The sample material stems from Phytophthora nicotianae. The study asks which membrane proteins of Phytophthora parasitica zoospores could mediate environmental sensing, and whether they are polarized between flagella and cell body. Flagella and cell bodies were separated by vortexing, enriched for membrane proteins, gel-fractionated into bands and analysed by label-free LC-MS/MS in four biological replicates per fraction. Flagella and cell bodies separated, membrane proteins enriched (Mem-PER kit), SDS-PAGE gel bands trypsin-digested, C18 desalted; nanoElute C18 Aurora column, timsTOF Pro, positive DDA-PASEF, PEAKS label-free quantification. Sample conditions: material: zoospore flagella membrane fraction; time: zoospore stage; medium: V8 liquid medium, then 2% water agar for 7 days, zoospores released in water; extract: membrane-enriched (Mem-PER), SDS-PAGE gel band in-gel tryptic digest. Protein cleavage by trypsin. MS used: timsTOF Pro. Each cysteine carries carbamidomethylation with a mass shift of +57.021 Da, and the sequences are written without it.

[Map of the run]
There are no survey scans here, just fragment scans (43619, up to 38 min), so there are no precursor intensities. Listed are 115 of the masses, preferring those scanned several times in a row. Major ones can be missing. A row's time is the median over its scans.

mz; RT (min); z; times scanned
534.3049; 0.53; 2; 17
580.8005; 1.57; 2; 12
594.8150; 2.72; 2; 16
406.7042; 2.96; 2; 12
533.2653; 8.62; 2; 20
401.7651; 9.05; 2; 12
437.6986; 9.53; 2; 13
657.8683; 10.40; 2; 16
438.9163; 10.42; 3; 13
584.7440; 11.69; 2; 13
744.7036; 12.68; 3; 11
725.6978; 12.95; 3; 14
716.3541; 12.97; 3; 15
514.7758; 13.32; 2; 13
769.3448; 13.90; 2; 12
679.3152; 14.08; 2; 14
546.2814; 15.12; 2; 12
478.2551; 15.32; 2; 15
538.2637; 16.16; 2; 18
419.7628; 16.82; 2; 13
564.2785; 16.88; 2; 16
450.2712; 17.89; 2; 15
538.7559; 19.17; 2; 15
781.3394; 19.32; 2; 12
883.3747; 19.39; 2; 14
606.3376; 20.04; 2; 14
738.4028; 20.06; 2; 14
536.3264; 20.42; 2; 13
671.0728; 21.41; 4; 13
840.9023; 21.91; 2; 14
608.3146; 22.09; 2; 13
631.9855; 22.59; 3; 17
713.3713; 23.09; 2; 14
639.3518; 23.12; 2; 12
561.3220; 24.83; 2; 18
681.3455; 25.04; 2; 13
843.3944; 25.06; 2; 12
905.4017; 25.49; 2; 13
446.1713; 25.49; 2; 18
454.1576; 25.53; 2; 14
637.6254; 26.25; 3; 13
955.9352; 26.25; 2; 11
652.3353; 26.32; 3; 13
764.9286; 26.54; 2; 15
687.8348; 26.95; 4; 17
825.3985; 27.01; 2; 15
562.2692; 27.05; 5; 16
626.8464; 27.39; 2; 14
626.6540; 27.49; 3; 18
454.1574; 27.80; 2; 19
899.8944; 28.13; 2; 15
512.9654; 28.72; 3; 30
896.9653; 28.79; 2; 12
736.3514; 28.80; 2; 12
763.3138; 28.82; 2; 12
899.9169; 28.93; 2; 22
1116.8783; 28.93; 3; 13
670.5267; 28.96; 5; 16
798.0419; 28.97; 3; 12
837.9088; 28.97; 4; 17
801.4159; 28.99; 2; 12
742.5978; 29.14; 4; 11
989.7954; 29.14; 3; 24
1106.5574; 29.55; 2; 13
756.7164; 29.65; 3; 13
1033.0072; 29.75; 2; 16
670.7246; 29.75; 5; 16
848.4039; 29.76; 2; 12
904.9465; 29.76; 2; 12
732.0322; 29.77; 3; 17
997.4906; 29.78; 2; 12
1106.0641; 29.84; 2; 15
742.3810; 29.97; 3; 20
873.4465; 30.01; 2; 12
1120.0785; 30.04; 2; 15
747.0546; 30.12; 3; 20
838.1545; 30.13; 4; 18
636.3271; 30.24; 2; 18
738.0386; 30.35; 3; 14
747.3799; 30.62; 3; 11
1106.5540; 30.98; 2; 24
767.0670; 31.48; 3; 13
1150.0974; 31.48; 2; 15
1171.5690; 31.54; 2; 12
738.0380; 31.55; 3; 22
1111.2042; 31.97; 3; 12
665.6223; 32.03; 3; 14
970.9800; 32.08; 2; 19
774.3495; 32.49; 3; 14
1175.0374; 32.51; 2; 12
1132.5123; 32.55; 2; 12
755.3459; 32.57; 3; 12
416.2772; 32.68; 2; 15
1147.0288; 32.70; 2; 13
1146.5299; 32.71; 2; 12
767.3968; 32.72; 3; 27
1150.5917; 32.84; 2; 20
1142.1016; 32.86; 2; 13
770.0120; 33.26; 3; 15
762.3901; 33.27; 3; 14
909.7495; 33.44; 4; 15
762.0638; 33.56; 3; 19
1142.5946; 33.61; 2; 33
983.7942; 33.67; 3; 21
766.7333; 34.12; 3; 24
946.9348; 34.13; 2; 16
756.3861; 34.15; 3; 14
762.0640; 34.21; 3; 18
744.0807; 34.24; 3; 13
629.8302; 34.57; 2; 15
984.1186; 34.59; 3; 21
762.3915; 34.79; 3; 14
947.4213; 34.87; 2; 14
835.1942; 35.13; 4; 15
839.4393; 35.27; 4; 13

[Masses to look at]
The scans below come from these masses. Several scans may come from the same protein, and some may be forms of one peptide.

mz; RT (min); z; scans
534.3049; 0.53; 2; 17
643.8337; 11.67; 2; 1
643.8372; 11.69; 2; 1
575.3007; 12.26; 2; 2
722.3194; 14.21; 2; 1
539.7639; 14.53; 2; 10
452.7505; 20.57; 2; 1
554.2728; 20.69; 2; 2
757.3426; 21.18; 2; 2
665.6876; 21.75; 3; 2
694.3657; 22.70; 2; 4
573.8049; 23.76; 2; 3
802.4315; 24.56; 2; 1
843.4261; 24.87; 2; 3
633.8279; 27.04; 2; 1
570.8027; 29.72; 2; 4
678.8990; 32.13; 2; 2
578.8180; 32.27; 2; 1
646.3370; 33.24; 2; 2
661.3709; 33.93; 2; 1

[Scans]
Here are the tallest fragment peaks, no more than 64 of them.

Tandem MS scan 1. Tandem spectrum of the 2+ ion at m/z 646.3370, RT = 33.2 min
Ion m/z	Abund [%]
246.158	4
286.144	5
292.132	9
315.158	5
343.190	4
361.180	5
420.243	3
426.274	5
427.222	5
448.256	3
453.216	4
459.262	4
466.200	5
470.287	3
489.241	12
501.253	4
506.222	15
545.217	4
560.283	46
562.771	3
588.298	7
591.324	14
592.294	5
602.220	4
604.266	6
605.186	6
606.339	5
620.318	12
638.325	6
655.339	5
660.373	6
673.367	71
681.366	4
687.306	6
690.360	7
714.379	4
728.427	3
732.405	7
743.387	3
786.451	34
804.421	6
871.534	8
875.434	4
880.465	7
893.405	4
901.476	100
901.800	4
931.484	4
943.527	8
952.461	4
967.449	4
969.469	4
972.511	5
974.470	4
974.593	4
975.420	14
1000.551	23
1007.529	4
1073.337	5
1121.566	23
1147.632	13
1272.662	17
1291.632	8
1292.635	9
Matched peaks:
m/z 246.158: y2
m/z 292.132: b3
m/z 361.180: y3
m/z 426.274: int(LLAQ)
m/z 489.241: y4
m/z 506.222: b5
m/z 560.283: y5
m/z 673.367: y6
m/z 714.379: b7-18
m/z 732.405: b7
m/z 786.451: y7
m/z 901.476: y8
m/z 931.484: b9
m/z 1000.551: y9
m/z 1147.632: y10
Peptide call: SGFVDLLAQDAR
Assignment confidence: 99%
From: Palmitoyltransferase (L915_19437, W2FUD7)

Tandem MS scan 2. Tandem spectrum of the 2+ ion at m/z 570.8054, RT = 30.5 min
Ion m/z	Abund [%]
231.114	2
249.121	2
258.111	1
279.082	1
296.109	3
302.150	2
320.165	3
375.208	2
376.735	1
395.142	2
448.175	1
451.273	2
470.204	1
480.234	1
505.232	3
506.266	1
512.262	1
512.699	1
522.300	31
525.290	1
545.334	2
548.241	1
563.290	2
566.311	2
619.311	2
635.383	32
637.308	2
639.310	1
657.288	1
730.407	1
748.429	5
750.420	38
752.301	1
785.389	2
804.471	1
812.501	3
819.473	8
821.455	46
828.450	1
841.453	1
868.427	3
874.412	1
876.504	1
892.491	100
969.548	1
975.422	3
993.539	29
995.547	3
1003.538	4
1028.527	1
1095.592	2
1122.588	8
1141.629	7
Matched peaks:
m/z 231.114: b2-18
m/z 249.121: b2
m/z 258.111: int(AAD)
m/z 302.150: b3-18
m/z 320.165: b3
m/z 451.273: y3
m/z 522.300: y4
m/z 619.311: b6
m/z 635.383: y5
m/z 750.420: y6
m/z 821.455: y7
m/z 892.491: y8
m/z 993.539: y9
Peptide call: FTAADIAYLR
Assignment confidence: 99%
From: Nicotinate phosphoribosyltransferase (L914_09435, W2NCV0)

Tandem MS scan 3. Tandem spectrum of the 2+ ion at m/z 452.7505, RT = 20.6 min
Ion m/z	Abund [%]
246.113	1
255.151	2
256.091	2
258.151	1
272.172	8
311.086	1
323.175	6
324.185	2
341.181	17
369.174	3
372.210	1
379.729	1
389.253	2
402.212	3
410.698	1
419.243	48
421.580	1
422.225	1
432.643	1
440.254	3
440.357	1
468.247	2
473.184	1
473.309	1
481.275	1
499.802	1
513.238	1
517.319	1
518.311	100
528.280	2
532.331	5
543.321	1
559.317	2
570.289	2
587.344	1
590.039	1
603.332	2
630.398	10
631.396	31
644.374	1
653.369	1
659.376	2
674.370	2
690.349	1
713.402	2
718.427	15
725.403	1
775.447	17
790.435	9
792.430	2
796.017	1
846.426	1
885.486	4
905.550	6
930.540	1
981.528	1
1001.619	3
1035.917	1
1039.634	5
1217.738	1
Matched peaks:
m/z 246.113: a3
m/z 256.091: b3-18
m/z 272.172: y2
m/z 369.174: b4-18
m/z 402.212: y3-17
m/z 419.243: y3
m/z 468.247: b5-18
m/z 518.311: y4
m/z 631.396: y5
m/z 718.427: y6
m/z 775.447: y7
Peptide call: EGSIVFPR
Assignment confidence: 99%
From: Nicotinate phosphoribosyltransferase (L914_09435, W2NCV0)

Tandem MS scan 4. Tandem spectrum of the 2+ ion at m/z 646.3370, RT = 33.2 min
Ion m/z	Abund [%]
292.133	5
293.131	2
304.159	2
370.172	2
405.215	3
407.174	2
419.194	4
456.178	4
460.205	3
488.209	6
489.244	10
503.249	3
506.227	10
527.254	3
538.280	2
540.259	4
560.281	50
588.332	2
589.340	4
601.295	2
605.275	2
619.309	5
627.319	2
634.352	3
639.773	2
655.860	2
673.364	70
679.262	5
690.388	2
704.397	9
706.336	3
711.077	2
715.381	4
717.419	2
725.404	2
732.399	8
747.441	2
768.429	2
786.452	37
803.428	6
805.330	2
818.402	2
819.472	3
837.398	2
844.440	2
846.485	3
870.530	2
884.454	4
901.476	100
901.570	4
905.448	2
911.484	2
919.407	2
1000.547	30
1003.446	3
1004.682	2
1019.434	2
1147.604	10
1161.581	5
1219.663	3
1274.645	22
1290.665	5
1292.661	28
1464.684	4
Same precursor as scan 1 and at about the same time. Recurring here: scan 1's b5, b7, y4, y5, y6, y7, y8 and y9.
Matched peaks:
m/z 292.133: b3
m/z 419.194: int(GFVD)
m/z 488.209: b5-18
m/z 489.244: y4
m/z 506.227: b5
m/z 560.281: y5
m/z 601.295: b6-18
m/z 619.309: b6
m/z 673.364: y6
m/z 704.397: a7
m/z 732.399: b7
m/z 768.429: y7-18
m/z 786.452: y7
m/z 803.428: b8
m/z 884.454: y8-17
m/z 901.476: y8
m/z 1000.547: y9
m/z 1147.604: y10
Peptide call: SGFVDLLAQDAR
Assignment confidence: 99%
From: Palmitoyltransferase (L915_19437, W2FUD7)

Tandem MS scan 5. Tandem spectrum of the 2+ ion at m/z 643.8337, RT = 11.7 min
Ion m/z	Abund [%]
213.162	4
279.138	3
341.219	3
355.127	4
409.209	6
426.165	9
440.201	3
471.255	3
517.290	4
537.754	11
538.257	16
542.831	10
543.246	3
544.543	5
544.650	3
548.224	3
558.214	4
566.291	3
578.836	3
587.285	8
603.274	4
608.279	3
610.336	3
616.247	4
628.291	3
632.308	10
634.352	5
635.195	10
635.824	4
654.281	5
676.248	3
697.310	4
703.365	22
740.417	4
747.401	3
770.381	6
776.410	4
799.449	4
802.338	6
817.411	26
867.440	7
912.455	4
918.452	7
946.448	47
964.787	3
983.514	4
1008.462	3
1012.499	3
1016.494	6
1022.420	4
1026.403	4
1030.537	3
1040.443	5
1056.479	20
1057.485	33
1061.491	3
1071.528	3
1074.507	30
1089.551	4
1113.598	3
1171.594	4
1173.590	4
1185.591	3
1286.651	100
Matched peaks:
m/z 213.162: b2
m/z 341.219: b3
m/z 409.209: y7^2+
m/z 517.290: y4
m/z 537.754: y9^2+
m/z 566.291: b5-18
m/z 587.285: y10^2+
m/z 703.365: y6
m/z 770.381: b7
m/z 817.411: y7
m/z 946.448: y8
m/z 1012.499: b9
m/z 1056.479: y9-18
m/z 1057.485: y9-17
m/z 1074.507: y9
m/z 1173.590: y10
Peptide call: LVQENADLEQK
Assignment confidence: 99%
From: Endoplasmic reticulum transmembrane protein (AM587_10005002, A0A0W8DXR7)

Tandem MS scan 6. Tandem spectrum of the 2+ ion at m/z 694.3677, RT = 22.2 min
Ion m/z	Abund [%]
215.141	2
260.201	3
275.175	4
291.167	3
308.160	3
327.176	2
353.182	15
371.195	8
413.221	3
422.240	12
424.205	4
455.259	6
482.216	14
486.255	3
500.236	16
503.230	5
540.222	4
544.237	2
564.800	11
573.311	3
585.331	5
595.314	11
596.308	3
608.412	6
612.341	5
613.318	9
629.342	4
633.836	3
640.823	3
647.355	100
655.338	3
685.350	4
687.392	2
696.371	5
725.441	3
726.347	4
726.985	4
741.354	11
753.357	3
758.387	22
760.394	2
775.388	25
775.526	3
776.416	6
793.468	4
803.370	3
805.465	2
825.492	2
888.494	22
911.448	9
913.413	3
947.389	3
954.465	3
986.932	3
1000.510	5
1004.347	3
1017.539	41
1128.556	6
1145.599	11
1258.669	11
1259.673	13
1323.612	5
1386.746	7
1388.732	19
Matched peaks:
m/z 215.141: a2
m/z 275.175: y2
m/z 353.182: b3-18
m/z 371.195: b3
m/z 422.240: y3
m/z 482.216: b4-18
m/z 500.236: b4
m/z 573.311: y9^2+
m/z 595.314: b5-18
m/z 613.318: b5
m/z 647.355: y5
m/z 685.350: precursor-18^2+
m/z 758.387: y6-17
m/z 888.494: y7
m/z 1000.510: y8-17
m/z 1017.539: y8
m/z 1128.556: y9-17
m/z 1145.599: y9
m/z 1258.669: y10
m/z 1259.673: y10 isotope
Peptide call: ELQELQPQFQK
Assignment confidence: 99%
From: Heat shock protein STI1 (AM587_10009626, W2NWE3)

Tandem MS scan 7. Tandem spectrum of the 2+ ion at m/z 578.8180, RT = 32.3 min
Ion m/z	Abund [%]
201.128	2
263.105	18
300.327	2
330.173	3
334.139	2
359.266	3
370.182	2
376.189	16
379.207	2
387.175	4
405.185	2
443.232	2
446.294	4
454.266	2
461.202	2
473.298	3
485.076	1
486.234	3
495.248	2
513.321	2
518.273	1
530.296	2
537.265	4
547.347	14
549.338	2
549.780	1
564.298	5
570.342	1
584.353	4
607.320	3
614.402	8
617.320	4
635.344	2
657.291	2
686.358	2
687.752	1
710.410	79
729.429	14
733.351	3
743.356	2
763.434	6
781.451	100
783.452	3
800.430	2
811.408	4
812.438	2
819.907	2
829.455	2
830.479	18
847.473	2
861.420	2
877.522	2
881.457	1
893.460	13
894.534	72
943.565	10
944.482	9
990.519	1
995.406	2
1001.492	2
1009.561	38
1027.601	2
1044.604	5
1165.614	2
Matched peaks:
m/z 263.105: b2
m/z 359.266: y3
m/z 376.189: b3
m/z 446.294: y4
m/z 547.347: y5
m/z 710.410: y6
m/z 763.434: y7-18
m/z 781.451: y7
m/z 894.534: y8
m/z 1009.561: y9
Peptide call: FDLAYTSVLK
Assignment confidence: 99%
From: Phosphoglycerate mutase (L914_16306, W2MNP3)
Another precursor seems to contribute: LTITDGLGVIR (2+), giving y6 614.402, y7 729.429, y8 830.479, y9 943.565, y10 1044.604

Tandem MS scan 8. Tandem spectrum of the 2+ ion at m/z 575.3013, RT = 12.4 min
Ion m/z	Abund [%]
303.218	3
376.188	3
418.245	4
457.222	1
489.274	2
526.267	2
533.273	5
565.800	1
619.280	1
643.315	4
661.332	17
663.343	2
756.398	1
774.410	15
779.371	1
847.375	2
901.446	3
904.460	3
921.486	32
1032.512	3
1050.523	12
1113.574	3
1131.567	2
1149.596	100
Matched peaks:
m/z 303.218: y2
m/z 376.188: b3
m/z 418.245: y3
m/z 489.274: b4
m/z 533.273: y4
m/z 643.315: y5-18
m/z 661.332: y5
m/z 756.398: y6-18
m/z 774.410: y6
m/z 847.375: b7
m/z 904.460: y7-17
m/z 921.486: y7
m/z 1032.512: y8-18
m/z 1050.523: y8
m/z 1149.596: precursor
Peptide call: VEFLQDDKR
Assignment confidence: 99%
From: Katanin p60 ATPase-containing subunit A-like 2 (KATNAL2, A0A0W8AXZ7)

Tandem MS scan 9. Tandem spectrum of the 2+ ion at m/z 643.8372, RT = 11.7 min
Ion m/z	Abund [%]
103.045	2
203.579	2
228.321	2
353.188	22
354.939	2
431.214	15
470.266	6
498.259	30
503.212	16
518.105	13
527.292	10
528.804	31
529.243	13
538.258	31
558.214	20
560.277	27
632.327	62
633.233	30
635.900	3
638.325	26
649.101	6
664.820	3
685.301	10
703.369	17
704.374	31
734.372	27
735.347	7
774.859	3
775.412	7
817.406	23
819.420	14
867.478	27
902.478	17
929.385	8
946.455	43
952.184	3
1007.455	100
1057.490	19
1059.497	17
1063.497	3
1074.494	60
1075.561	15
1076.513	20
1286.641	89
Same precursor as scan 5 and at about the same time. The peaks in common include scan 5's y6, y7, y8 and y9.
Matched peaks:
m/z 470.266: b4
m/z 529.243: y9-17^2+
m/z 632.327: y5
m/z 638.325: b6-17
m/z 703.369: y6
m/z 817.406: y7
m/z 946.455: y8
m/z 1057.490: y9-17
m/z 1074.494: y9
Peptide call: LVQENADLEQK
Assignment confidence: 99%
From: Endoplasmic reticulum transmembrane protein (AM587_10005002, A0A0W8DXR7)

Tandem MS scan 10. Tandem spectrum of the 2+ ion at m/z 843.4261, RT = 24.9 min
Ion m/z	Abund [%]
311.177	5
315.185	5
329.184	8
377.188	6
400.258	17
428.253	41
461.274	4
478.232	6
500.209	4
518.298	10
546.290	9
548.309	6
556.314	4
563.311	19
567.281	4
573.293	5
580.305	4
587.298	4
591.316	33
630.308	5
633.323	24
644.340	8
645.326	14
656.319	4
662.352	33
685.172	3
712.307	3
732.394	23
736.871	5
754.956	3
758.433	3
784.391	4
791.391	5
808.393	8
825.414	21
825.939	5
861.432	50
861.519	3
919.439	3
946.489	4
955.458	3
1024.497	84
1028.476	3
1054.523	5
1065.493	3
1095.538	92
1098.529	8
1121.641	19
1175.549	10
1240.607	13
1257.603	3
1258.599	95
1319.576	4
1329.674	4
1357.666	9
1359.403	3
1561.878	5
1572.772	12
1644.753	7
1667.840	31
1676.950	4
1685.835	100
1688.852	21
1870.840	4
Matched peaks:
m/z 311.177: b3-18
m/z 329.184: b3
m/z 400.258: a4
m/z 428.253: b4
m/z 461.274: y4
m/z 478.232: int(TNVY)
m/z 518.298: y5
m/z 591.316: b5
m/z 633.323: y6
m/z 644.340: b6-18
m/z 645.326: b6-17
m/z 662.352: b6
m/z 732.394: y7
m/z 808.393: b7-17
m/z 825.414: b7
m/z 861.432: y8
m/z 1024.497: y9
m/z 1095.538: y10
m/z 1258.599: y11
m/z 1357.666: y12
m/z 1572.772: y14
m/z 1685.835: precursor
Peptide call: LTNVYAYEVDGNTVK
Assignment confidence: 99%
From: Transmembrane protein (AM587_10006841, W2G2A0)

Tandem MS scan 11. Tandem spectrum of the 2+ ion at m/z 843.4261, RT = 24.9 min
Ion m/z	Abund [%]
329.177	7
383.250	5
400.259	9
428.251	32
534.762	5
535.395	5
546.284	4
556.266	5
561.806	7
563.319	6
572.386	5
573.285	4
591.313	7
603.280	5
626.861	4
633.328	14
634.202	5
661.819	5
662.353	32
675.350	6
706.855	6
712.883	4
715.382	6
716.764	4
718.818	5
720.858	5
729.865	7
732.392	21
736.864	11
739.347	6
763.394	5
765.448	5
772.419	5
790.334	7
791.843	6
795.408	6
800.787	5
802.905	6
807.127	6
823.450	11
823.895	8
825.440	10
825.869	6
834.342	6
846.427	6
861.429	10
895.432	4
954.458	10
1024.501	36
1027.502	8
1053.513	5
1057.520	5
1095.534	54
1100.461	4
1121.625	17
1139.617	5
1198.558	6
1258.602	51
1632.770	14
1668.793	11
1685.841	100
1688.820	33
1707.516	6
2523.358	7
Same precursor as scan 10 and at about the same time. Recurring here: that scan's b5, b6, y6, y7, y8, y9, y10 and y11.
Matched peaks:
m/z 329.177: b3
m/z 400.259: a4
m/z 428.251: b4
m/z 563.319: a5
m/z 591.313: b5
m/z 633.328: y6
m/z 662.353: b6
m/z 732.392: y7
m/z 861.429: y8
m/z 954.458: b8
m/z 1024.501: y9
m/z 1053.513: b9
m/z 1095.534: y10
m/z 1258.602: y11
m/z 1685.841: precursor
Peptide call: LTNVYAYEVDGNTVK
Assignment confidence: 99%
From: Transmembrane protein (AM587_10006841, W2G2A0)

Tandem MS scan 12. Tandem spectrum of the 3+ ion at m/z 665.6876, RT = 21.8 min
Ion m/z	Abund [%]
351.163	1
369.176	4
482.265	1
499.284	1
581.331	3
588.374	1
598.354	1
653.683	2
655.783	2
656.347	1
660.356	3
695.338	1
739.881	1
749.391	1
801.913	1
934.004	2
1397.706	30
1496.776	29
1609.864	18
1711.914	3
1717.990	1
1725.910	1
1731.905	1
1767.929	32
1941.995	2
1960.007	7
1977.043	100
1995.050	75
Matched peaks:
m/z 369.176: b4-17
m/z 482.265: b5-17
m/z 499.284: b5
m/z 581.331: b6-17
m/z 588.374: y5
m/z 598.354: b6
m/z 695.338: b14-18^2+
m/z 739.881: y14-18^2+
m/z 934.004: y18^2+
m/z 1397.706: y13
m/z 1496.776: y14
m/z 1609.864: y15
m/z 1767.929: y17
m/z 1995.050: precursor
Peptide call: QVGTLVSEQGHGVDQIVTK
Assignment confidence: 90%
From: t-SNARE coiled-coil homology domain-containing protein (L917_05981, W2LGH3)

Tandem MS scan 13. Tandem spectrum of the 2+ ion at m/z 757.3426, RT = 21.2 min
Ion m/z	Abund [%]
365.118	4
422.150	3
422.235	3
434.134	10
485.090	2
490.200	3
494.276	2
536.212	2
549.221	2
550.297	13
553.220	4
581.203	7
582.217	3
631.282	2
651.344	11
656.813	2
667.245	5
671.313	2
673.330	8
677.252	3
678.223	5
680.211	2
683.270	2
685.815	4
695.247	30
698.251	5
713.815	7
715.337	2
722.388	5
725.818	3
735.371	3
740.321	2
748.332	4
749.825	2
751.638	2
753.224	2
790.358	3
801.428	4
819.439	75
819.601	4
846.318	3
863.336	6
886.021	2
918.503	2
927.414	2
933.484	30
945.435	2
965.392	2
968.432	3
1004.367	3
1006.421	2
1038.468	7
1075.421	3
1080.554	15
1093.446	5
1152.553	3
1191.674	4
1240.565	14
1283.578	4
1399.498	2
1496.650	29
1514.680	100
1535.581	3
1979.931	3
Matched peaks:
m/z 422.150: int(CFN)
m/z 422.235: y3
m/z 434.134: b4
m/z 550.297: y5
m/z 581.203: b5
m/z 651.344: y6
m/z 678.223: b6-17
m/z 695.247: b6
m/z 713.815: y13^2+
m/z 722.388: y7
m/z 748.332: precursor-18^2+
m/z 801.428: y8-18
m/z 819.439: y8
m/z 846.318: b8-17
m/z 863.336: b8
m/z 933.484: y9
m/z 1004.367: b10-17
m/z 1075.421: b11-17
m/z 1080.554: y10
m/z 1240.565: y11
Peptide call: SGECFNPATGAFQK
Assignment confidence: 99%
From: WD repeat-containing protein 44 (AM588_10008273, A0A0W8DRX4)

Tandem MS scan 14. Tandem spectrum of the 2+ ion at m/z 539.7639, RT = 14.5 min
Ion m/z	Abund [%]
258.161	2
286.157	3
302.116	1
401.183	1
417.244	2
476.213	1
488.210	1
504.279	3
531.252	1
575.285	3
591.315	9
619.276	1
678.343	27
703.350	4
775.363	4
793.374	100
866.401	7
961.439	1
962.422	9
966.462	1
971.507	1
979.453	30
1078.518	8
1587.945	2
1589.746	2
Matched peaks: nothing assigned
Peptide call: no reliable match

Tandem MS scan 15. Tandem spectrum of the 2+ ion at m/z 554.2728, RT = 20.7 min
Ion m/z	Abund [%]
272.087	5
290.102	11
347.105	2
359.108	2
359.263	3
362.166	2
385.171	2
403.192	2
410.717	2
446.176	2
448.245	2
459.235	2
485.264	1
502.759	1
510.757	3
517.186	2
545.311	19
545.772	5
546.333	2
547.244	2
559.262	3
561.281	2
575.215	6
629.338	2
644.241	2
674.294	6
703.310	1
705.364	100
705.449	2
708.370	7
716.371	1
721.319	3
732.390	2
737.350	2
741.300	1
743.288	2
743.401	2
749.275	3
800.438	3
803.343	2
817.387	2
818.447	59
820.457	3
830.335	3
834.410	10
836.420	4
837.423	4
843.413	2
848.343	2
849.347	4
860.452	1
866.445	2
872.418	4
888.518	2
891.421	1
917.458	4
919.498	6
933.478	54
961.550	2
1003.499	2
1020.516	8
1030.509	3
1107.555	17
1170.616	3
Matched peaks:
m/z 272.087: b3-18
m/z 290.102: b3
m/z 347.105: int(CDA)
m/z 359.263: y3
m/z 385.171: b4-18
m/z 510.757: y9^2+
m/z 705.364: y6
m/z 749.275: b7
m/z 800.438: y7-18
m/z 818.447: y7
m/z 830.335: b8-18
m/z 848.343: b8
m/z 933.478: y8
m/z 1020.516: y9
Peptide call: SSDLCDAVLK
Assignment confidence: 99%
From: Glycosyl transferase family 1 domain-containing protein (L914_20128, W2K277)

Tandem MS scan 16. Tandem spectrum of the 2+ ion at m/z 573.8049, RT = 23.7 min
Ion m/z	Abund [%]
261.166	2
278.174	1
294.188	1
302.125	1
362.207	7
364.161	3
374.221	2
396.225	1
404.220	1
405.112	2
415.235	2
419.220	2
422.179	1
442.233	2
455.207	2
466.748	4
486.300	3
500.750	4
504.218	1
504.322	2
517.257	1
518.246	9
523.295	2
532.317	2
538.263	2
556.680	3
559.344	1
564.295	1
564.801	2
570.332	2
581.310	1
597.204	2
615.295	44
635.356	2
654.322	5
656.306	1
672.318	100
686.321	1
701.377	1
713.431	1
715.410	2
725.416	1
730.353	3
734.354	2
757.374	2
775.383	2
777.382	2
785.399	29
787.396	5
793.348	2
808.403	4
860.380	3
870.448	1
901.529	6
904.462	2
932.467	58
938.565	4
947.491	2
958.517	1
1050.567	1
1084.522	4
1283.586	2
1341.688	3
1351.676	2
Matched peaks:
m/z 362.207: b3
m/z 364.161: y3
m/z 415.235: int(FIGP)
m/z 504.322: a5
m/z 518.246: y5
m/z 532.317: b5
m/z 564.801: precursor-18^2+
m/z 615.295: y6
m/z 672.318: y7
m/z 785.399: y8
m/z 932.467: y9
Peptide call: TIFIGPPGCGK
Assignment confidence: 99%
From: DNA 3'-5' helicase (AM587_10010962, A0A0W8C0N4)

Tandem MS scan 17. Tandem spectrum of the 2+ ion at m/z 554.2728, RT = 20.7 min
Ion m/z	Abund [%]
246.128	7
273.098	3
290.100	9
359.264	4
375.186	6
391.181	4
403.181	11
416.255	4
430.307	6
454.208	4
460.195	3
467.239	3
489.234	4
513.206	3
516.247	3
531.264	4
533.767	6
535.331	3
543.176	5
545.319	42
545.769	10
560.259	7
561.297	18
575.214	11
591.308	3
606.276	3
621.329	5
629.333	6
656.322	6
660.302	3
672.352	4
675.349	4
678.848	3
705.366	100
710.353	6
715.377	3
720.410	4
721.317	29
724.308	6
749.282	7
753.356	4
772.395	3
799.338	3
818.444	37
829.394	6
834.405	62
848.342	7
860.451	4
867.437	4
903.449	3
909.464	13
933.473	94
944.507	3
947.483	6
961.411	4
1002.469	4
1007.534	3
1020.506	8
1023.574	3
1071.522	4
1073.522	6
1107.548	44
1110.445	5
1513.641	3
Same precursor as scan 15 and at about the same time. The peaks in common include scan 15's b3, b7, b8, y3, y6, y7, y8 and y9.
Matched peaks:
m/z 290.100: b3
m/z 359.264: y3
m/z 375.186: a4
m/z 403.181: b4
m/z 430.307: y4
m/z 467.239: y8^2+
m/z 545.319: y5
m/z 705.366: y6
m/z 749.282: b7
m/z 818.444: y7
m/z 848.342: b8
m/z 933.473: y8
m/z 961.411: b9
m/z 1020.506: y9
Peptide call: SSDLCDAVLK
Assignment confidence: 99%
From: Glycosyl transferase family 1 domain-containing protein (L914_20128, W2K277)

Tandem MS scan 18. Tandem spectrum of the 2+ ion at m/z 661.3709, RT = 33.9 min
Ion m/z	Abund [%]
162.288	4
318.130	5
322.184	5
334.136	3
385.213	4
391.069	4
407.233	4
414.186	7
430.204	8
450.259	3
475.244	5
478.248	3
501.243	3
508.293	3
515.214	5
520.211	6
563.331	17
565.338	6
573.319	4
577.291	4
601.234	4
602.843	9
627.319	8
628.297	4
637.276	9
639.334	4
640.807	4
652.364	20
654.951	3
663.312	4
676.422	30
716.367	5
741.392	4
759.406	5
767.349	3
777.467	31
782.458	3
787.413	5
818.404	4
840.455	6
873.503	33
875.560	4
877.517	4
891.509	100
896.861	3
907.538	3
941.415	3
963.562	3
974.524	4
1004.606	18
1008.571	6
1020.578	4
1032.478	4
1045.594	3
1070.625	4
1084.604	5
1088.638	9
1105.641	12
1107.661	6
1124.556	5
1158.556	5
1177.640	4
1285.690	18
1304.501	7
Matched peaks:
m/z 318.130: b3
m/z 322.184: y2
m/z 563.331: y4
m/z 628.297: b6-18
m/z 652.364: precursor-18^2+
m/z 676.422: y5
m/z 741.392: b7-18
m/z 777.467: y6
m/z 873.503: y7-18
m/z 891.509: y7
m/z 1004.606: y8
m/z 1105.641: y9
Peptide call: TDTINTLLQFR
Assignment confidence: 90%
From: DUF2062 domain-containing protein (L914_18083, W2MEY8)

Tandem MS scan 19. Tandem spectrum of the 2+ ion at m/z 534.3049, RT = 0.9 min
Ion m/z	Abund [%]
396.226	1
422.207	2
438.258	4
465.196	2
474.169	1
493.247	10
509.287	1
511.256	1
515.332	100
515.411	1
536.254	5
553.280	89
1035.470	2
Matched peaks: nothing assigned
Peptide call: no confident match

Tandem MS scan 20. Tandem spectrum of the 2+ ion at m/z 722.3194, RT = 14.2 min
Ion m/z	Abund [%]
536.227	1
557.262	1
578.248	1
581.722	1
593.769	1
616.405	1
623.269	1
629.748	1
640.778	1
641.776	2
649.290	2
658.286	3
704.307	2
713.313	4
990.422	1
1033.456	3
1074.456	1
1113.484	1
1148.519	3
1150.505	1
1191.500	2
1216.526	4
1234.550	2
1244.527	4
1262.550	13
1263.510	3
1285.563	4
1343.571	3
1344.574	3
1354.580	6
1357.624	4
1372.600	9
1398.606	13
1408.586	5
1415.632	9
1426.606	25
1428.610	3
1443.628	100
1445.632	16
Matched peaks: nothing assigned
Peptide call: unidentified

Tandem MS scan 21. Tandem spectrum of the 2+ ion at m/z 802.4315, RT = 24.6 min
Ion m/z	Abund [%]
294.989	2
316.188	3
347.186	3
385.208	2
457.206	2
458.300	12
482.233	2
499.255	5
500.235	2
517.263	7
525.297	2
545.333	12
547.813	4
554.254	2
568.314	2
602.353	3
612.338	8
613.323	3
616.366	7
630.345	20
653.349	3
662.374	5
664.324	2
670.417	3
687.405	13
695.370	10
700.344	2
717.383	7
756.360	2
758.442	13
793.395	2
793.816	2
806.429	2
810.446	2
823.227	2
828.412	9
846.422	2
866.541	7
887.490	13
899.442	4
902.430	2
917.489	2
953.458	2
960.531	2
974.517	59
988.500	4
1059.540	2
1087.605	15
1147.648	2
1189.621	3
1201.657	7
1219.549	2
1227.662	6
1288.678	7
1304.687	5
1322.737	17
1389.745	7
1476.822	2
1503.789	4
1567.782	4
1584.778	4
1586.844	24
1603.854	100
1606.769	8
Matched peaks:
m/z 316.188: b3
m/z 385.208: b4-18
m/z 458.300: y4
m/z 499.255: b5-18
m/z 500.235: b5-17
m/z 517.263: b5
m/z 545.333: y5
m/z 602.353: a6
m/z 612.338: b6-18
m/z 613.323: b6-17
m/z 616.366: y6
m/z 630.345: b6
m/z 687.405: y7
m/z 695.370: y14^2+
m/z 700.344: b7-17
m/z 717.383: b7
m/z 758.442: y8
m/z 828.412: b8-18
m/z 846.422: b8
m/z 887.490: y9
m/z 899.442: b9-18
m/z 974.517: y10
m/z 988.500: b10
m/z 1059.540: b11
m/z 1087.605: y11
m/z 1201.657: y12
m/z 1288.678: y13
m/z 1389.745: y14
m/z 1603.854: precursor
Peptide call: TLTSNISEAAASPTLK
Assignment confidence: 99%
From: t-SNARE coiled-coil homology domain-containing protein (L917_05981, W2LGH3)

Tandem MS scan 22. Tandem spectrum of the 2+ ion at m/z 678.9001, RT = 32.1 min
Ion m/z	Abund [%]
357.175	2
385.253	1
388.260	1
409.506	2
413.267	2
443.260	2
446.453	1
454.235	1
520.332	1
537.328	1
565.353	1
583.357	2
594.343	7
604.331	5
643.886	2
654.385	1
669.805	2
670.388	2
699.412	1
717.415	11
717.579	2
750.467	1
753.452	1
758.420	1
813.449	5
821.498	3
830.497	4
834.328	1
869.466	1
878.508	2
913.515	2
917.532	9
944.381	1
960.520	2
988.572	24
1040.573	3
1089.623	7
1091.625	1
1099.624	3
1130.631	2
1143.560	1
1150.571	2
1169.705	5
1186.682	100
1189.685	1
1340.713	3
Matched peaks:
m/z 357.175: int(PTAS)
m/z 388.260: y3
m/z 604.331: y5
m/z 670.388: precursor-17^2+
m/z 699.412: y6-18
m/z 717.415: y6
m/z 753.452: b8
m/z 830.497: y7
m/z 917.532: y8
m/z 988.572: y9
m/z 1089.623: y10
m/z 1186.682: y11
Peptide call: AVPTASLLSELQK
Assignment confidence: 90%
From: DNA 3'-5' helicase (AM587_10010962, A0A0W8C0N4)

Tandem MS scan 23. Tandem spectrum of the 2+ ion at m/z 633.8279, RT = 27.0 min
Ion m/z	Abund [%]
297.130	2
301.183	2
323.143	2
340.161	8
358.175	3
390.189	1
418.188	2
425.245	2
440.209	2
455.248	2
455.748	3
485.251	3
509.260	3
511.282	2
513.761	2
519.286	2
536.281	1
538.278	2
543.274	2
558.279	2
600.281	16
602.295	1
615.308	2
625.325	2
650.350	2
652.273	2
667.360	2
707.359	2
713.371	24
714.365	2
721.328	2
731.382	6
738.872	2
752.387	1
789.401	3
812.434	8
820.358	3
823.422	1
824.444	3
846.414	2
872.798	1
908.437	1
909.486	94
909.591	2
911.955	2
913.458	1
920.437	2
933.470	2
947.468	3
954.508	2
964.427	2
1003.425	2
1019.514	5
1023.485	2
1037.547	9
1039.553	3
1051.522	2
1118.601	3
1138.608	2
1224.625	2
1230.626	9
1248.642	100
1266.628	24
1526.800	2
Matched peaks:
m/z 340.161: b3-18
m/z 358.175: b3
m/z 425.245: int(PVID)
m/z 455.248: y7^2+
m/z 485.251: y3
m/z 536.281: b5-18
m/z 600.281: y4
m/z 625.325: precursor-17^2+
m/z 650.350: b6-17
m/z 713.371: y5
m/z 812.434: y6
m/z 909.486: y7
m/z 1037.547: y8
m/z 1138.608: y9
Peptide call: QTQPVIDFYR
Assignment confidence: 99%
From: DNA 3'-5' helicase (AM587_10010962, A0A0W8C0N4)

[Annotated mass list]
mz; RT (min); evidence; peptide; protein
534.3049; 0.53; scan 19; unknown; -
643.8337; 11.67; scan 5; LVQENADLEQK; Endoplasmic reticulum transmembrane protein (A0A0W8DXR7)
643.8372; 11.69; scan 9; LVQENADLEQK; Endoplasmic reticulum transmembrane protein (A0A0W8DXR7)
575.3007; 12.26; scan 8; VEFLQDDKR; KATNAL2
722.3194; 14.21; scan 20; unknown; -
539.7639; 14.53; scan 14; unknown; -
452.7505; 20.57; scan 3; EGSIVFPR; Nicotinate phosphoribosyltransferase (W2NCV0)
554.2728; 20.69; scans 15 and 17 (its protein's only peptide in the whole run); SSDLCDAVLK; Glycosyl transferase family 1 domain-containing protein (W2K277) (rests on one peptide)
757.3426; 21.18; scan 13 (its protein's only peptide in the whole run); SGECFNPATGAFQK; WD repeat-containing protein 44 (A0A0W8DRX4) (rests on one peptide)
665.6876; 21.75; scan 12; QVGTLVSEQGHGVDQIVTK; t-SNARE coiled-coil homology domain-containing protein (W2LGH3)
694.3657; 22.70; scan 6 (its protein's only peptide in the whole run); ELQELQPQFQK; Heat shock protein STI1 (W2NWE3) (rests on one peptide)
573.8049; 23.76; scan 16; TIFIGPPGCGK; DNA 3'-5' helicase (A0A0W8C0N4)
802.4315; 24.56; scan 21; TLTSNISEAAASPTLK; t-SNARE coiled-coil homology domain-containing protein (W2LGH3)
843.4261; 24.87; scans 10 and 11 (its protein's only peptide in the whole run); LTNVYAYEVDGNTVK; Transmembrane protein (W2G2A0) (rests on one peptide)
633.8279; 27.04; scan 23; QTQPVIDFYR; DNA 3'-5' helicase (A0A0W8C0N4)
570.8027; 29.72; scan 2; FTAADIAYLR; Nicotinate phosphoribosyltransferase (W2NCV0)
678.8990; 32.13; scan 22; AVPTASLLSELQK; DNA 3'-5' helicase (A0A0W8C0N4)
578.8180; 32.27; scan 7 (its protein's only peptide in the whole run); FDLAYTSVLK; Phosphoglycerate mutase (W2MNP3) (rests on one peptide)
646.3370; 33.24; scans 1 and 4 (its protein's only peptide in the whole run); SGFVDLLAQDAR; Palmitoyltransferase (W2FUD7) (rests on one peptide)
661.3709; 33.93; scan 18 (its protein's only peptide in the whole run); TDTINTLLQFR; DUF2062 domain-containing protein (W2MEY8) (rests on one peptide)

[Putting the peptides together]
- Scans 2 and 3: 2 peptides of Nicotinate phosphoribosyltransferase (L914_09435, W2NCV0). These scans cover residues 73-82 and 111-118 of its 533 residues.
- Scans 12 and 21: 2 peptides of t-SNARE coiled-coil homology domain-containing protein (L917_05981, W2LGH3). These scans cover residues 25-40 and 153-171 of its 223 residues.
- Scans 16, 22 and 23: 3 peptides of DNA 3'-5' helicase (AM587_10010962, A0A0W8C0N4). These scans cover residues 1265-1277, 1289-1299 and 1464-1473 of its 1501 residues.